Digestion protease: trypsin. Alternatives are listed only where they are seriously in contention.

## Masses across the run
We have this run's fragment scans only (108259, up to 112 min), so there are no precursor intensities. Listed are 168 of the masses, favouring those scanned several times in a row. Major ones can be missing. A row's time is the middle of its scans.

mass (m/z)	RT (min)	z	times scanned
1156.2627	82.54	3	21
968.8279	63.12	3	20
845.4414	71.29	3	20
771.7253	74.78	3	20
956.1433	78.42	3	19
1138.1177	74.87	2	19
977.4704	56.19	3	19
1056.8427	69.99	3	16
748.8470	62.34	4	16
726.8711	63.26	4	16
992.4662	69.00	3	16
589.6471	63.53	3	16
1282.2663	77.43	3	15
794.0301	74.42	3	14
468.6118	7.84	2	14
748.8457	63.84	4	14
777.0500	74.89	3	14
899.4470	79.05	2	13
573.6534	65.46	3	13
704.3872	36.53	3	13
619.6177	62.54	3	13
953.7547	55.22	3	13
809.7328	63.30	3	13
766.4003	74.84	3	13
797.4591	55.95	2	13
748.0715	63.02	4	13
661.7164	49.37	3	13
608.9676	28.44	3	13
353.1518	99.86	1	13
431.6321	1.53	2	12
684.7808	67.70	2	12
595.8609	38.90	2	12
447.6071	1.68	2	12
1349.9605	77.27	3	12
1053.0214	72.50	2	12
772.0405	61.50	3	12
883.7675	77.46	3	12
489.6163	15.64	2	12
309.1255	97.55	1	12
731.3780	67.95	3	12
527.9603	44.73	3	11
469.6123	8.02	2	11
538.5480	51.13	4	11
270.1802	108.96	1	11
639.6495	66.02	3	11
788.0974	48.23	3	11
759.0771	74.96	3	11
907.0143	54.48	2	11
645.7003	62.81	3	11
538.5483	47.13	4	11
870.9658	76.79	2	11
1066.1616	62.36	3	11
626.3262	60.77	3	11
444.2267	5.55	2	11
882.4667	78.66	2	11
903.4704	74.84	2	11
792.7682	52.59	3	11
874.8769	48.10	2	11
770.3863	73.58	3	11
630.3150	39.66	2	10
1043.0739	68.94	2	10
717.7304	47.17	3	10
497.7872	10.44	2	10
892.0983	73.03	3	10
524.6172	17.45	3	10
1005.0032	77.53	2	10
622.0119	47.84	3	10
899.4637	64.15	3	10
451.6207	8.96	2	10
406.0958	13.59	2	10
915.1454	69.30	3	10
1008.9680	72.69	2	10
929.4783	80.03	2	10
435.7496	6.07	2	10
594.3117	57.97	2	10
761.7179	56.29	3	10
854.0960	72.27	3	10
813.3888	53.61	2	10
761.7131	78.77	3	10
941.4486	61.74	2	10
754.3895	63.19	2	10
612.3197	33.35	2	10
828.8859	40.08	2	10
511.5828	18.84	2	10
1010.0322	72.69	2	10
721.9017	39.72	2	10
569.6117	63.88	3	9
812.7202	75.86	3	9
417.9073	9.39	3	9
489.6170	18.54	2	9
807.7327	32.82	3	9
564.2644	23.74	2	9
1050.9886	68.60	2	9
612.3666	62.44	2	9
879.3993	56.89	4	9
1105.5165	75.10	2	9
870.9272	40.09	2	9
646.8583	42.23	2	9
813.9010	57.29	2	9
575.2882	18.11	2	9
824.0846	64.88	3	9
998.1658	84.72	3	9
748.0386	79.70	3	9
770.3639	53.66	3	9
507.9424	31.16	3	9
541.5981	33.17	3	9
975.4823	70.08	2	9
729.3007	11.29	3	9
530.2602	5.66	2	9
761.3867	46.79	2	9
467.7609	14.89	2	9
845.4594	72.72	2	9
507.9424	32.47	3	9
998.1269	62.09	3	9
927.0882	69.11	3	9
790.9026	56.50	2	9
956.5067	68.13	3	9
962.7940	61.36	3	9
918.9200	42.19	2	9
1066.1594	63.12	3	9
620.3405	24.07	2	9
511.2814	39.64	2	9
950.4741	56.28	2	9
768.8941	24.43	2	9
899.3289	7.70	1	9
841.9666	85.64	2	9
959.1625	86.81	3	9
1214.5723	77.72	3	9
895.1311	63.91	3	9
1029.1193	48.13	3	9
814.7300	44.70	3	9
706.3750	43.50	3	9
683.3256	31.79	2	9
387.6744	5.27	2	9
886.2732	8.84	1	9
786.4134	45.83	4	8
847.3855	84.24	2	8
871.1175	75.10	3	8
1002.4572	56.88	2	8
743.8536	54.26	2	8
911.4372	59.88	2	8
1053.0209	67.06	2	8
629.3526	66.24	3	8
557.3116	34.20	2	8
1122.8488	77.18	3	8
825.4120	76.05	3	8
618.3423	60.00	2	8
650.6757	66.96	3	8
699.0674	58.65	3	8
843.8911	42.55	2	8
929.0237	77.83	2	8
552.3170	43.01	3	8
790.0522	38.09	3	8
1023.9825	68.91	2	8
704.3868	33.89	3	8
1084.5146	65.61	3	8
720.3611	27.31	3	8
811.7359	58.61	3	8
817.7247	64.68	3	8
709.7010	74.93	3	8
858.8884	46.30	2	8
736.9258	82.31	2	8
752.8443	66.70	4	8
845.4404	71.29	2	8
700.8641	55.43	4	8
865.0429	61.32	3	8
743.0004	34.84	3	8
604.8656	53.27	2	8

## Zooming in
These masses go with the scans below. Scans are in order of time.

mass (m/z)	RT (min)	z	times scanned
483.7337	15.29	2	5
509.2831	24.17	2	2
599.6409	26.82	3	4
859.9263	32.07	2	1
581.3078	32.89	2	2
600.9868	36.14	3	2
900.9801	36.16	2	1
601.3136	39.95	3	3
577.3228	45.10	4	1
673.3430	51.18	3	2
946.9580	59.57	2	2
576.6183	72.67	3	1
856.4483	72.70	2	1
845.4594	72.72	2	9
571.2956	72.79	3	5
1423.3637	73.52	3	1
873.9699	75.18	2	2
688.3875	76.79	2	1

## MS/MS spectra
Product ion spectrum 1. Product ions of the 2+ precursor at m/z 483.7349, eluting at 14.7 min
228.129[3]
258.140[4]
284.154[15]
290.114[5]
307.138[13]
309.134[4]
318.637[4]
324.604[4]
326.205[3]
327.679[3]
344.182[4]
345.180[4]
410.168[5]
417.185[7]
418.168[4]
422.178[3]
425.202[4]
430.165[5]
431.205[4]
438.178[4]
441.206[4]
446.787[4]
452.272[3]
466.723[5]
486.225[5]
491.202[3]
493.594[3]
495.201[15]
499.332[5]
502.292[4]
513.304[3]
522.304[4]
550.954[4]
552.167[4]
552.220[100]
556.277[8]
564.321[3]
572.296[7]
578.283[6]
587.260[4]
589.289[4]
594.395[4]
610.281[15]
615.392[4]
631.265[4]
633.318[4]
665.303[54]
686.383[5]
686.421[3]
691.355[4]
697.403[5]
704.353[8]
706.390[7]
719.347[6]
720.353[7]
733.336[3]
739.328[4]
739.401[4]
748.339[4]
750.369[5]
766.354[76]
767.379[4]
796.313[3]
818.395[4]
Candidate: TVTIGGMC[Carbamidomethyl]K [98%]
Fragment assignments: 284.154 -> b(3)-H2O; 290.114 -> y(2)-NH3; 307.138 -> y(2); 438.178 -> y(3); 495.201 -> y(4); 552.220 -> y(5); 665.303 -> y(6); 748.339 -> y(7)-H2O; 766.354 -> y(7)

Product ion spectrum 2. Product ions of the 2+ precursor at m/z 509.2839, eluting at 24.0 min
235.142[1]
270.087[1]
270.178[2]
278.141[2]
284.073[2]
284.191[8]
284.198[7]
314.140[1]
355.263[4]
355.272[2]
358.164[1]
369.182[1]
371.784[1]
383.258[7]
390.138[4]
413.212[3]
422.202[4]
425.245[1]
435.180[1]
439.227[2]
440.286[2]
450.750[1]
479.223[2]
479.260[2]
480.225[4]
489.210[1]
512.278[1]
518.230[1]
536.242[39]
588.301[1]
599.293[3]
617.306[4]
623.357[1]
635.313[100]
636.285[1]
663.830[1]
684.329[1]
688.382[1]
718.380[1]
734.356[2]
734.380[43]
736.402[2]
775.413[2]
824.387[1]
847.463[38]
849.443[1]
Candidate: AVLVVGGGSMK [99%]
Fragment assignments: 284.198 -> b(3); 383.258 -> b(4); 422.202 -> y(4); 479.223 -> y(5); 518.230 -> y(6)-H2O; 536.242 -> y(6); 617.306 -> y(7)-H2O; 635.313 -> y(7); 734.380 -> y(8); 847.463 -> y(9)

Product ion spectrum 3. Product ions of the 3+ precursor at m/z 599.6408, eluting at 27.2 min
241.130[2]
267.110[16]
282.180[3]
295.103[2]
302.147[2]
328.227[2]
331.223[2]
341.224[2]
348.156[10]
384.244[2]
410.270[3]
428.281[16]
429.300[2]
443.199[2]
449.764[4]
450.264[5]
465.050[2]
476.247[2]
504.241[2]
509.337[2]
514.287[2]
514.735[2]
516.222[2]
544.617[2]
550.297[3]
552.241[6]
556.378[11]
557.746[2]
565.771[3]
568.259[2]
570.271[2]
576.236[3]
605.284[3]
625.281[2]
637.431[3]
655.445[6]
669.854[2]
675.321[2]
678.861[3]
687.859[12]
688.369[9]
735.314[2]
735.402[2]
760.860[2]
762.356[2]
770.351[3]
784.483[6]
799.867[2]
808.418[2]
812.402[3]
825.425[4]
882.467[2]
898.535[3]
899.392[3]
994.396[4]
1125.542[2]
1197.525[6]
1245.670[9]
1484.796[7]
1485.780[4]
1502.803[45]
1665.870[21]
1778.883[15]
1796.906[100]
Candidate: no peptide assigned

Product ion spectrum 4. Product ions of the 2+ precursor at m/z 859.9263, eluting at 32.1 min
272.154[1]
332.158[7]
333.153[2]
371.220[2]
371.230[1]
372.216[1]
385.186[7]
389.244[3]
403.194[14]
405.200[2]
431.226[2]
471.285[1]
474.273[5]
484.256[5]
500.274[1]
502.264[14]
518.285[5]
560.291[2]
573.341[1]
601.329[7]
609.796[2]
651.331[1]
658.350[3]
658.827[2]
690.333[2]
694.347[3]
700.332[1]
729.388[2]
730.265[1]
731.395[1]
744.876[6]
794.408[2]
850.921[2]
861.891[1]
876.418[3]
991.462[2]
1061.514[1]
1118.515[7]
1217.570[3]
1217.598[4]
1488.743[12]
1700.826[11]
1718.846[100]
Candidate: MVTAVVGANWGDEGKGK [99%]
Fragment assignments: 332.158 -> b(3); 372.216 -> y(4)-NH3; 385.186 -> b(4)-H2O; 389.244 -> y(4); 403.194 -> b(4); 474.273 -> a(5); 484.256 -> b(5)-H2O; 500.274 -> y(5)-H2O; 502.264 -> b(5); 518.285 -> y(5); 573.341 -> a(6); 601.329 -> b(6); 658.350 -> b(7); 658.827 -> y(13)++; 690.333 -> y(7); 694.347 -> y(14)++; 729.388 -> b(8); 744.876 -> y(15)++; 794.408 -> y(16)++; 850.921 -> parent-H2O++; 876.418 -> y(8); 1061.514 -> y(10); 1118.515 -> y(11); 1217.598 -> y(12); 1488.743 -> y(15); 1718.846 -> parent

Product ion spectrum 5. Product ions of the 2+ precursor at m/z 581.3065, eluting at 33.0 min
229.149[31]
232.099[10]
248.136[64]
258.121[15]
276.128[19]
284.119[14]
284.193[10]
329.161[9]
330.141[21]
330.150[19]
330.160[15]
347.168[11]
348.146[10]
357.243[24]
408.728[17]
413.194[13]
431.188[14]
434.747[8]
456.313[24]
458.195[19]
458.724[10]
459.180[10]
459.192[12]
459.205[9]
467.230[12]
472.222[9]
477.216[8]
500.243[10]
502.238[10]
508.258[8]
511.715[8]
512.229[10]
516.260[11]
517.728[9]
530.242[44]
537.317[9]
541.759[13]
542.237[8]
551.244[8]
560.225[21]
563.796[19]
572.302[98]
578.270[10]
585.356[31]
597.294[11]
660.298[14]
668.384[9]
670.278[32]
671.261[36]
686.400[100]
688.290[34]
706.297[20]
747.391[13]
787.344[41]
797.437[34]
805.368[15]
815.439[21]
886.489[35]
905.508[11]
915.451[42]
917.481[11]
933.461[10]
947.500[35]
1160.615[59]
Candidate: QFAETEVKPL [99%]
Fragment assignments: 229.149 -> y(2); 248.136 -> a(2); 258.121 -> b(2)-H2O; 276.128 -> b(2); 329.161 -> b(3)-H2O; 330.141 -> b(3)-NH3; 330.160 -> internal TEV; 347.168 -> b(3); 357.243 -> y(3); 434.747 -> y(8)-H2O++; 456.313 -> y(4); 458.195 -> b(4)-H2O; 458.724 -> b(8)-NH3++; 459.192 -> b(4)-NH3; 459.205 -> internal ETEV; 467.230 -> b(8)++; 560.225 -> b(5)-NH3; 572.302 -> parent-H2O++; 585.356 -> y(5); 668.384 -> y(6)-H2O; 686.400 -> y(6); 688.290 -> b(6)-H2O; 706.297 -> b(6); 787.344 -> b(7)-H2O; 797.437 -> y(7)-H2O; 805.368 -> b(7); 815.439 -> y(7); 886.489 -> y(8); 915.451 -> b(8)-H2O; 933.461 -> b(8)

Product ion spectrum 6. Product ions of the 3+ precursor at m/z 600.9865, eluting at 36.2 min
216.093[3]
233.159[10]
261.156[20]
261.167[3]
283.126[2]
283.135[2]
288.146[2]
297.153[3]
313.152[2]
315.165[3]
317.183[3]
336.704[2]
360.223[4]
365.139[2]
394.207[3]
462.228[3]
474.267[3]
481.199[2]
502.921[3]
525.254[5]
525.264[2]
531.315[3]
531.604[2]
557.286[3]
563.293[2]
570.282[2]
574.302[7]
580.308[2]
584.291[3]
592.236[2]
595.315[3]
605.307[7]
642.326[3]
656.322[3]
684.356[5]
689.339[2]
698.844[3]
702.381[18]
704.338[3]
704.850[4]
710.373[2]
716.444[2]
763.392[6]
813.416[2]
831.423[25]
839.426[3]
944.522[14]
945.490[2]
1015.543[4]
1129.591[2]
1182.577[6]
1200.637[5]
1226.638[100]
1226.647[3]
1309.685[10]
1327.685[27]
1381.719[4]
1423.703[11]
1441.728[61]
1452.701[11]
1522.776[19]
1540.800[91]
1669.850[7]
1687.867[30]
Candidate: LFVNTPNALEGNRVEK [99%]
Fragment assignments: 233.159 -> a(2); 261.156 -> b(2); 297.153 -> internal VNT-H2O; 315.165 -> internal VNT; 360.223 -> b(3); 462.228 -> internal FVNT; 474.267 -> b(4); 525.264 -> internal PNALE; 531.315 -> y(4); 563.293 -> y(15)+++; 595.315 -> parent-NH3+++; 605.307 -> y(11)-NH3++; 702.381 -> y(6); 704.850 -> b(13)-H2O++; 763.392 -> b(14)++; 813.416 -> y(7)-H2O; 831.423 -> y(7); 839.426 -> b(8)-H2O; 944.522 -> y(8); 1015.543 -> y(9); 1129.591 -> y(10); 1226.647 -> y(11); 1309.685 -> y(12)-H2O; 1327.685 -> y(12); 1423.703 -> y(13)-H2O; 1441.728 -> y(13); 1522.776 -> y(14)-H2O; 1540.800 -> y(14); 1669.850 -> y(15)-H2O; 1687.867 -> y(15)

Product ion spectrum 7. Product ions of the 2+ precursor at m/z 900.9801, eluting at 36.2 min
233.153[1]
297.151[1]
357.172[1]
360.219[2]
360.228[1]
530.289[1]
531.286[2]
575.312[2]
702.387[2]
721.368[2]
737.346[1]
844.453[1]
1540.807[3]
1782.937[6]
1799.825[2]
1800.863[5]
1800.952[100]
The same neutral mass as scan 6, at another charge and at about the same time. Recurring here: that scan's b(3), y(6) and y(14).
Candidate: LFVNTPNALEGNRVEK [90%]
Fragment assignments: 360.228 -> b(3); 575.312 -> b(5); 702.387 -> y(6); 721.368 -> y(13)++; 844.453 -> y(15)++; 1540.807 -> y(14); 1800.952 -> parent

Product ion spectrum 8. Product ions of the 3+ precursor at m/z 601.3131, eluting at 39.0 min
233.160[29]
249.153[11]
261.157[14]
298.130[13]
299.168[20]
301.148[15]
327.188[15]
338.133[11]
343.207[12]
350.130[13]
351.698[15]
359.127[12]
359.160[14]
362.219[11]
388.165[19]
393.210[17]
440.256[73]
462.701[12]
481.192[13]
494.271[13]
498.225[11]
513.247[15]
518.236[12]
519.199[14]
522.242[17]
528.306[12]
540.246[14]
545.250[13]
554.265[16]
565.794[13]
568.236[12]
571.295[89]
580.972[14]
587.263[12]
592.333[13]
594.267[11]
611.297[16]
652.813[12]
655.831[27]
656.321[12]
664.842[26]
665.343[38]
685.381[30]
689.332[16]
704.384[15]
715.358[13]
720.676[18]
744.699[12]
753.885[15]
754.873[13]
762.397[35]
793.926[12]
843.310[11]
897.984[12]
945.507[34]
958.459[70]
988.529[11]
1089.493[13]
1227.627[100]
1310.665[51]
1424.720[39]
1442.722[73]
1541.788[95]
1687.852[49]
Candidate: LFVNTPNALEGN[Deamidated]RVEK [15%] / LFVNTPN[Deamidated]ALEGNRVEK [10%]
The doubt is over which residue is modified.
Fragment assignments for the first candidate: 233.160 -> a(2); 261.157 -> b(2); 299.168 -> internal NAL; 565.794 -> y(10)++; 655.831 -> y(12)-H2O++; 656.321 -> y(12)-NH3++; 664.842 -> y(12)++; 665.343 -> y(12)++ isotope; 762.397 -> y(14)-H2O++; 945.507 -> y(8); 1227.627 -> y(11); 1310.665 -> y(12)-H2O; 1424.720 -> y(13)-H2O; 1442.722 -> y(13); 1541.788 -> y(14)

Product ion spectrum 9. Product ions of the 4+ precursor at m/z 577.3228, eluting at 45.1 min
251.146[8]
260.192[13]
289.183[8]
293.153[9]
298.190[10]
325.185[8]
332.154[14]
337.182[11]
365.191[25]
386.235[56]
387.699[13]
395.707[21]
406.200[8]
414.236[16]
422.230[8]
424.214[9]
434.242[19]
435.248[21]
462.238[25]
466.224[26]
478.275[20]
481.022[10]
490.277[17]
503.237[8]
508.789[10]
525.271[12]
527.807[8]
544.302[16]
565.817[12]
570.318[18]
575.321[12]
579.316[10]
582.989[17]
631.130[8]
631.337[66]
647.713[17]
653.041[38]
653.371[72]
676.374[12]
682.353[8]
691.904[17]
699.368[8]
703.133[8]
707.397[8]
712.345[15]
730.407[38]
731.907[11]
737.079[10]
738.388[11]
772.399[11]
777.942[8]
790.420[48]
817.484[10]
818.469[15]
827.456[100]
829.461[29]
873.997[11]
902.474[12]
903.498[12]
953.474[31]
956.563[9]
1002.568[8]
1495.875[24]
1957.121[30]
Candidate: VSYPINHITNIVKPVSSAPAAK [99%]
Fragment assignments: 251.146 -> internal HI; 289.183 -> y(3); 325.185 -> internal PIN; 332.154 -> b(3)-H2O; 365.191 -> internal INH; 386.235 -> y(4); 406.200 -> b(7)++; 414.236 -> y(9)++; 478.275 -> y(10)++; 527.807 -> y(11)++; 544.302 -> y(6); 582.989 -> y(17)+++; 631.337 -> y(7); 653.041 -> y(19)+++; 653.371 -> y(19)+++ isotope; 676.374 -> b(12)++; 691.904 -> y(14)++; 707.397 -> y(20)+++; 730.407 -> y(8); 731.907 -> b(13)-NH3++; 827.456 -> y(9); 829.461 -> b(15)-H2O++; 873.997 -> y(17)++; 1495.875 -> y(15); 1957.121 -> y(19)

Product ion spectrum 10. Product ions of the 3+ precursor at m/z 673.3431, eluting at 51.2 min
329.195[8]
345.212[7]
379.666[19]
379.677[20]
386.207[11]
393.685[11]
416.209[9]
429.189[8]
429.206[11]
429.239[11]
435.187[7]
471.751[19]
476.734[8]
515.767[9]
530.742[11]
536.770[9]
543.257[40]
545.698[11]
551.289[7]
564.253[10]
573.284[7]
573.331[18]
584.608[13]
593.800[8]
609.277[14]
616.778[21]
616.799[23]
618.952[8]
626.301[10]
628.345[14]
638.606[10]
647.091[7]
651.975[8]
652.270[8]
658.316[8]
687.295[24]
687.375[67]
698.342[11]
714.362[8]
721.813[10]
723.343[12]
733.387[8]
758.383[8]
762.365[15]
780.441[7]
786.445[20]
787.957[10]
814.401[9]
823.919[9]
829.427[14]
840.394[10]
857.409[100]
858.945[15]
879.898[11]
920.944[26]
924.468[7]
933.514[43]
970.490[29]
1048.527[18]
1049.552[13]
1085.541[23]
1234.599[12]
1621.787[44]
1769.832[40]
Candidate: ATEGRQDVIDFVNNIQAK [90%]
Fragment assignments: 379.677 -> b(7)++; 429.206 -> b(8)++; 476.734 -> b(9)-H2O++; 515.767 -> y(9)-H2O++; 543.257 -> b(10)++; 573.331 -> y(5); 616.799 -> b(11)++; 626.301 -> b(6)-NH3; 687.375 -> y(6); 714.362 -> b(13)-H2O++; 723.343 -> b(13)++; 786.445 -> y(7); 840.394 -> b(8)-NH3; 857.409 -> b(8); 858.945 -> y(15)++; 933.514 -> y(8); 970.490 -> b(9); 1048.527 -> y(9); 1085.541 -> b(10)

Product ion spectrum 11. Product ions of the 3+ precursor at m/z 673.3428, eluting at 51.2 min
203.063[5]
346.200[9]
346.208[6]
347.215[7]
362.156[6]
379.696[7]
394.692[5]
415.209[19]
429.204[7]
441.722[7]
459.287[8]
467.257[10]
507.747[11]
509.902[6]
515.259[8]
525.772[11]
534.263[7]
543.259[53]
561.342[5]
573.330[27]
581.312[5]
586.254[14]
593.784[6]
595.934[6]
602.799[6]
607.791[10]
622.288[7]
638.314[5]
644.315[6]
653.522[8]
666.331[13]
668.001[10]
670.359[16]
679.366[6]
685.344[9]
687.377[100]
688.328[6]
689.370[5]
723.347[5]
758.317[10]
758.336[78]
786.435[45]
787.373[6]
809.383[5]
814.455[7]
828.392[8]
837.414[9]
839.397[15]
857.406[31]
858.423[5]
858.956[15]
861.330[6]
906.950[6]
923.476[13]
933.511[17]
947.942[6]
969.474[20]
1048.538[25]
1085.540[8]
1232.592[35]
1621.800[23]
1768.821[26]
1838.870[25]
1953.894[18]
The same precursor as scan 10 and at about the same time. Shared peaks include that scan's b(10)++, b(13)++, y(5), y(6), y(7), y(8), y(9) and y(15)++.
Candidate: ATEGRQDVIDFVNNIQAK [99%]
Fragment assignments: 346.208 -> y(3); 429.204 -> b(8)++; 459.287 -> y(4); 467.257 -> y(8)++; 515.259 -> b(5); 534.263 -> b(10)-H2O++; 543.259 -> b(10)++; 573.330 -> y(5); 581.312 -> y(10)++; 607.791 -> b(11)-H2O++; 666.331 -> b(12)++; 670.359 -> y(6)-NH3; 679.366 -> y(12)-H2O++; 687.377 -> y(6); 723.347 -> b(13)++; 758.336 -> b(7); 786.435 -> y(7); 828.392 -> b(15)-NH3++; 839.397 -> b(8)-H2O; 857.406 -> b(8); 858.956 -> y(15)++; 923.476 -> y(16)++; 933.511 -> y(8); 1048.538 -> y(9); 1085.540 -> b(10); 1232.592 -> b(11)

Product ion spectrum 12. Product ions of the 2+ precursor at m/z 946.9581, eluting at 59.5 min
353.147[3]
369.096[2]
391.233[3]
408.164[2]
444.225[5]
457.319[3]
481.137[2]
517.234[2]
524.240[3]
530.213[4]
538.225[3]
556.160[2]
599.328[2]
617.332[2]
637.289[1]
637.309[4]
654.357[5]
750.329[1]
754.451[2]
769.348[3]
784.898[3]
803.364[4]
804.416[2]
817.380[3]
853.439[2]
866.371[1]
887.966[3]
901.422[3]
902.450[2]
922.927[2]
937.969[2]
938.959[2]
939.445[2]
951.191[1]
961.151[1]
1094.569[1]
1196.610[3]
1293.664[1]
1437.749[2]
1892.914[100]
Candidate: none found

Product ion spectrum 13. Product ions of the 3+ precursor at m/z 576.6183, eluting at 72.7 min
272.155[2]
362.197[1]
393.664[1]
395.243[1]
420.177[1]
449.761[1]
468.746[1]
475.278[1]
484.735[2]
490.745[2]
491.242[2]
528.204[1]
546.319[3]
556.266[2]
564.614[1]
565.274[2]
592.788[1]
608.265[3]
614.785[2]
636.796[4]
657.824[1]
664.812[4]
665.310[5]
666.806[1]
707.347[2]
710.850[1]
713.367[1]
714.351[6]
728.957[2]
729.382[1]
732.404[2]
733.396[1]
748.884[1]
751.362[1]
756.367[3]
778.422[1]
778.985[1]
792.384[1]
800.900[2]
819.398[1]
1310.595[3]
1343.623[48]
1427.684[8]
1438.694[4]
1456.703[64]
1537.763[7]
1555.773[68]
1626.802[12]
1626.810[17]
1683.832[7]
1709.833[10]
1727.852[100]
Candidate: TAVIAYEPIWAIGTGK + a calcium ion in place of two protons (+37.947 Da) (site open) [90%]
Fragment assignments: 362.197 -> y(4); 546.319 -> y(6); 636.796 -> y(11)++; 732.404 -> y(7); 1343.623 -> y(12); 1438.694 -> y(13)-H2O; 1456.703 -> y(13); 1537.763 -> y(14)-H2O; 1555.773 -> y(14); 1626.810 -> y(15); 1727.852 -> parent

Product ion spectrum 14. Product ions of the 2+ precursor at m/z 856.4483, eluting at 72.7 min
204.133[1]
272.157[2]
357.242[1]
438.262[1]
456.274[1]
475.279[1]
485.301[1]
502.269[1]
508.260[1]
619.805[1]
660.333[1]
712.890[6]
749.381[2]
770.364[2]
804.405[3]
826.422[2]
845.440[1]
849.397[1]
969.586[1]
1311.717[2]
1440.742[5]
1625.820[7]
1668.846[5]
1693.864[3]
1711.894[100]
Candidate: TAVIAYEPIWAIGTGK plus a sodium ion in place of a proton (+21.982 Da), site not determined [40%]
Fragment assignments: 204.133 -> y(2); 272.157 -> b(3); 438.262 -> b(5)-H2O; 456.274 -> b(5); 475.279 -> y(5); 619.805 -> y(11)-H2O++; 770.364 -> b(7); 849.397 -> b(8)-H2O; 1440.742 -> y(13); 1711.894 -> parent

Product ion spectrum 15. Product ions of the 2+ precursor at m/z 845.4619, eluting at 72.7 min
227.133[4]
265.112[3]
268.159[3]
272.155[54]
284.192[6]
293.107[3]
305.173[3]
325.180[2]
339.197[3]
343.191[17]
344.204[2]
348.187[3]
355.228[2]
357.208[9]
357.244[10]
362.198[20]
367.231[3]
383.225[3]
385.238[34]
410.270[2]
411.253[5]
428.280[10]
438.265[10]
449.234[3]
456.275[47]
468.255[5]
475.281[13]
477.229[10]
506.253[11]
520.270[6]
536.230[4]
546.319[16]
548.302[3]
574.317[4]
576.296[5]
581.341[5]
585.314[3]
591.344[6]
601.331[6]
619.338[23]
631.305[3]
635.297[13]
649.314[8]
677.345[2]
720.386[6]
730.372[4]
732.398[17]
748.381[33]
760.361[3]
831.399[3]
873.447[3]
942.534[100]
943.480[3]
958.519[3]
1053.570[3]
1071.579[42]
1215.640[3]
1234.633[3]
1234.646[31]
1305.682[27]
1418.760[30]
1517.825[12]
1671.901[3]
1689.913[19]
Relative to scan 13, this peptide measures about 37.92 Da lighter. The peaks in common include scan 13's y(4), y(6) and y(7). Shifted by that mass: scan 13's y(12) to 1305.682, y(13) to 1418.760, y(14) to 1517.825.
Candidate: TAVIAYEPIWAIGTGK [99%]
Fragment assignments: 272.155 -> b(3); 284.192 -> internal AVI; 348.187 -> internal IAY; 355.228 -> internal AVIA; 357.244 -> a(4); 362.198 -> y(4); 367.231 -> b(4)-H2O; 385.238 -> b(4); 428.280 -> a(5); 438.265 -> b(5)-H2O; 456.275 -> b(5); 468.255 -> internal PIWA; 475.281 -> y(5); 477.229 -> internal IAYE; 546.319 -> y(6); 581.341 -> internal PIWAI; 591.344 -> a(6); 601.331 -> b(6)-H2O; 619.338 -> b(6); 720.386 -> a(7); 730.372 -> b(7)-H2O; 732.398 -> y(7); 748.381 -> b(7); 942.534 -> y(9); 958.519 -> b(9); 1053.570 -> y(10)-H2O; 1071.579 -> y(10); 1215.640 -> b(11); 1234.646 -> y(11); 1305.682 -> y(12); 1418.760 -> y(13); 1517.825 -> y(14); 1689.913 -> parent

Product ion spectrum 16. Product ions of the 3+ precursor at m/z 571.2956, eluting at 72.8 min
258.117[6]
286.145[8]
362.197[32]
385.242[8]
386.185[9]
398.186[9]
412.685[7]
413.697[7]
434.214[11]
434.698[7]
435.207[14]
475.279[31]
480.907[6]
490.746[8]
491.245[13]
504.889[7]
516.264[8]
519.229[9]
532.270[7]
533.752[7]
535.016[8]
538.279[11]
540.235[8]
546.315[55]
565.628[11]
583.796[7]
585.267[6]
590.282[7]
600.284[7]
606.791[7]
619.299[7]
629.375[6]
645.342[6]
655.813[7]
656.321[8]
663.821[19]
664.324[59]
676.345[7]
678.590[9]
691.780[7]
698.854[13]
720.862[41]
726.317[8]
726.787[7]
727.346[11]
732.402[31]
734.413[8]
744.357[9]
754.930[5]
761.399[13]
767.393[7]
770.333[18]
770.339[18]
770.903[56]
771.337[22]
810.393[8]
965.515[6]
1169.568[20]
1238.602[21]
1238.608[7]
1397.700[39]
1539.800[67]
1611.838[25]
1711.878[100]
Candidate: TAVIAYEPIWAIGTGK with a sodium ion in place of a proton (+21.982 Da); the site is not settled [40%]
Fragment assignments: 362.197 -> y(4); 385.242 -> b(4); 475.279 -> y(5); 546.315 -> y(6); 655.813 -> y(12)-NH3++; 656.321 -> y(12)-NH3++ isotope; 664.324 -> y(12)++; 720.862 -> y(13)++; 761.399 -> y(14)-H2O++; 1238.608 -> y(11)-H2O; 1539.800 -> y(14); 1711.878 -> parent

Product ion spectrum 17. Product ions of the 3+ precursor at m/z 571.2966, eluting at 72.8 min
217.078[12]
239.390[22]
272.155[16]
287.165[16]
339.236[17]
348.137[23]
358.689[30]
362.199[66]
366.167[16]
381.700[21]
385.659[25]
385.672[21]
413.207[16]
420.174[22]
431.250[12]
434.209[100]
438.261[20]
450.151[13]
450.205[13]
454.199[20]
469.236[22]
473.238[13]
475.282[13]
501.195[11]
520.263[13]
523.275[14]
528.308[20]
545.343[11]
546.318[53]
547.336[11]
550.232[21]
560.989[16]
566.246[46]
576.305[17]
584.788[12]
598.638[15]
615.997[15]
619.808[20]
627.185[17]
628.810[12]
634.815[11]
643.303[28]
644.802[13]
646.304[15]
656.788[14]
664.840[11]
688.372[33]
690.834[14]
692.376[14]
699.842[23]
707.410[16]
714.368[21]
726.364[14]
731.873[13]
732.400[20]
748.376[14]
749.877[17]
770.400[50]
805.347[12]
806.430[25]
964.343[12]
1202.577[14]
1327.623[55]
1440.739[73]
Candidate: TAVIAYEPIWAIGTGK plus a sodium ion in place of a proton (+21.982 Da), site not determined [40%]
Fragment assignments: 272.155 -> b(3); 287.165 -> y(3)-H2O; 362.199 -> y(4); 438.261 -> b(5)-H2O; 475.282 -> y(5); 528.308 -> y(6)-H2O; 546.318 -> y(6); 619.808 -> y(11)-H2O++; 628.810 -> y(11)++; 732.400 -> y(7); 770.400 -> y(14)++; 1440.739 -> y(13)

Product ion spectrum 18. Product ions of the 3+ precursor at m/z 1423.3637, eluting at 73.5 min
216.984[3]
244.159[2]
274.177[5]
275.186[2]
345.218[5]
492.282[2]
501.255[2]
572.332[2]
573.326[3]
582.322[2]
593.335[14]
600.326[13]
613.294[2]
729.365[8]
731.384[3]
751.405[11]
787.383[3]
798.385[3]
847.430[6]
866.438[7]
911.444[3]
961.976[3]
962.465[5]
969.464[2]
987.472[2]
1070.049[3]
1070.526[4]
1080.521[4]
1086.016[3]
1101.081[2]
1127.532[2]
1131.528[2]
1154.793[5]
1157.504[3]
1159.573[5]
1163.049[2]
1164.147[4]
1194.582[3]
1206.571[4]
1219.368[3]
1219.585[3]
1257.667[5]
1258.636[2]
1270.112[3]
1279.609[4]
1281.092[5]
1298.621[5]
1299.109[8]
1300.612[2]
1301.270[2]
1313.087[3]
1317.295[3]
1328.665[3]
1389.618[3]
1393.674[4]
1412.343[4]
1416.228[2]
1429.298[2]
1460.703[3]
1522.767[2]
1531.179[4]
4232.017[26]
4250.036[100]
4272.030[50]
Candidate: no confident match

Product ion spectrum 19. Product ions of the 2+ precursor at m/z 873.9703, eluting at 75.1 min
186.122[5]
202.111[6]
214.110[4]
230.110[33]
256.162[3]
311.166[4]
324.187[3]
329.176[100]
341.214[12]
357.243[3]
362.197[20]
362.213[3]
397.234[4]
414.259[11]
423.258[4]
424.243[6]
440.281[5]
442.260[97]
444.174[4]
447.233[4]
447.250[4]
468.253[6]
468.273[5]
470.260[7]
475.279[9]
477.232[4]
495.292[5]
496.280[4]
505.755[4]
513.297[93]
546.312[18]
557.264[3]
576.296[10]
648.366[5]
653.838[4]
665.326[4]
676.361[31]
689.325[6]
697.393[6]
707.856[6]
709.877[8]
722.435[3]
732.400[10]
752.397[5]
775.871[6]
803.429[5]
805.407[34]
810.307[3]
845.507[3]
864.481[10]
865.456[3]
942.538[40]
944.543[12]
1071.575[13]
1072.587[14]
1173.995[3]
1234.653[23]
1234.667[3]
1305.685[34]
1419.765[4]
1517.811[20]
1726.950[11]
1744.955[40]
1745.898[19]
Relative to scan 15, this peptide measures about 57.02 Da heavier. The peaks in common include scan 15's y(5), y(6), y(7), y(9), y(10), y(11), y(12) and y(14). Moved by the same mass: scan 15's b(3) to 329.176, b(4) to 442.260, b(5) to 513.297, b(6) to 676.361, b(7) to 805.407.
Candidate: [Carbamidomethyl]-TAVIAYEPIWAIGTGK [70%]
Fragment assignments: 186.122 -> y(2)-H2O; 230.110 -> b(2); 311.166 -> b(3)-H2O; 329.176 -> b(3); 362.197 -> y(4); 424.243 -> b(4)-H2O; 442.260 -> b(4); 468.253 -> internal PIWA; 475.279 -> y(5); 495.292 -> b(5)-H2O; 513.297 -> b(5); 546.312 -> y(6); 648.366 -> a(6); 676.361 -> b(6); 709.877 -> y(13)++; 732.400 -> y(7); 805.407 -> b(7); 865.456 -> parent-NH3++; 942.538 -> y(9); 1071.575 -> y(10); 1072.587 -> y(10) isotope; 1234.653 -> y(11); 1305.685 -> y(12); 1517.811 -> y(14)

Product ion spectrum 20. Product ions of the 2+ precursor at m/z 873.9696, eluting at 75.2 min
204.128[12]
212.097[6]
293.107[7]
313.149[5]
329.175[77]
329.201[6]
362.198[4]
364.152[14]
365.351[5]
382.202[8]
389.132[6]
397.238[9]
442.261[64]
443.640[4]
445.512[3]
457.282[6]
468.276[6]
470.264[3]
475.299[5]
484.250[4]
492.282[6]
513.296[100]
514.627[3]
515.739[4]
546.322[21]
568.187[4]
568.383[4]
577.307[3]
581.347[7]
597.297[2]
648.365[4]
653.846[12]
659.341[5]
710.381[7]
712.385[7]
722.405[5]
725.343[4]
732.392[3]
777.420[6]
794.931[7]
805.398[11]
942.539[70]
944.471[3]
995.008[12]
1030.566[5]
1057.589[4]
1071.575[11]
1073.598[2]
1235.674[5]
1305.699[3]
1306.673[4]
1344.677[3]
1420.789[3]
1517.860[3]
Against scan 15, this peptide measures about 57.02 Da heavier. The peaks in common include scan 15's y(4), y(6), y(7), y(9), y(10) and y(12). Shifted by that mass: that scan's b(3) to 329.175, b(4) to 442.261, b(5) to 513.296, b(7) to 805.398.
Candidate: [Carbamidomethyl]-TAVIAYEPIWAIGTGK [90%]
Fragment assignments: 204.128 -> y(2); 212.097 -> b(2)-H2O; 293.107 -> internal YE; 329.175 -> b(3); 362.198 -> y(4); 442.261 -> b(4); 457.282 -> y(5)-H2O; 513.296 -> b(5); 546.322 -> y(6); 732.392 -> y(7); 794.931 -> y(15)++; 805.398 -> b(7); 942.539 -> y(9); 1071.575 -> y(10); 1305.699 -> y(12); 1517.860 -> y(14)

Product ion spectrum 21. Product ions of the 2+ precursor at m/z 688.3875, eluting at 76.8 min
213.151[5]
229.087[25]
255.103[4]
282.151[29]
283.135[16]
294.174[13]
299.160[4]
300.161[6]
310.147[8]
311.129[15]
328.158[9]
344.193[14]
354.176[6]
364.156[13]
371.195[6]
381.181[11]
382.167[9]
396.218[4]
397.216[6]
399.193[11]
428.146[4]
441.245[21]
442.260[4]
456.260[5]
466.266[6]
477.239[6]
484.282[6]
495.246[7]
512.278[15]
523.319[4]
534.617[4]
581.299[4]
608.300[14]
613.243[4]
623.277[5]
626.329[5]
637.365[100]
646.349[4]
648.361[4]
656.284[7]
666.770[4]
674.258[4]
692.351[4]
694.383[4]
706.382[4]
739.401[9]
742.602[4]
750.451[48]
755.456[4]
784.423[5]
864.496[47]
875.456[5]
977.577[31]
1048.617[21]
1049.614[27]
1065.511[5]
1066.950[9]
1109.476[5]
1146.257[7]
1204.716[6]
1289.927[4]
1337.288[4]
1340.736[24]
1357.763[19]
Candidate: GNGVALNIPVFFK [99%]
Fragment assignments: 229.087 -> b(3); 294.174 -> y(2); 310.147 -> b(4)-H2O; 311.129 -> b(4)-NH3; 328.158 -> b(4); 344.193 -> internal PVF; 381.181 -> b(5)-H2O; 382.167 -> b(5)-NH3; 399.193 -> b(5); 441.245 -> y(3); 484.282 -> a(6); 495.246 -> b(6)-NH3; 512.278 -> b(6); 608.300 -> b(7)-H2O; 626.329 -> b(7); 637.365 -> y(5); 739.401 -> b(8); 750.451 -> y(6); 864.496 -> y(7); 977.577 -> y(8); 1048.617 -> y(9); 1049.614 -> y(9) isotope; 1204.716 -> y(11)

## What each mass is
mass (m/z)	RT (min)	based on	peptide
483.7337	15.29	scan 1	TVTIGGMC[Carbamidomethyl]K
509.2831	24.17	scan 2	AVLVVGGGSMK
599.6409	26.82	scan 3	not assigned
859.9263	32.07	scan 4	MVTAVVGANWGDEGKGK
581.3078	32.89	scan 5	QFAETEVKPL
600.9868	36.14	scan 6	LFVNTPNALEGNRVEK
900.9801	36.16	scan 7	LFVNTPNALEGNRVEK
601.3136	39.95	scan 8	LFVNTPNALEGN[Deamidated]RVEK (only a guess)
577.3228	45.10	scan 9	VSYPINHITNIVKPVSSAPAAK
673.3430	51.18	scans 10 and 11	ATEGRQDVIDFVNNIQAK
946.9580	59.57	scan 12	not assigned
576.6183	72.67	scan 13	TAVIAYEPIWAIGTGK, carrying a calcium ion in place of two protons (+37.947 Da) at an undetermined site
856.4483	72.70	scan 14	TAVIAYEPIWAIGTGK plus a sodium ion in place of a proton (+21.982 Da), site not determined (only a guess)
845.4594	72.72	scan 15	TAVIAYEPIWAIGTGK
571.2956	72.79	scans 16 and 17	TAVIAYEPIWAIGTGK + a sodium ion in place of a proton (+21.982 Da) (site open) (only a guess)
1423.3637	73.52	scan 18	not assigned
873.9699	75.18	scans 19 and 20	[Carbamidomethyl]-TAVIAYEPIWAIGTGK
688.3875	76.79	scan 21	GNGVALNIPVFFK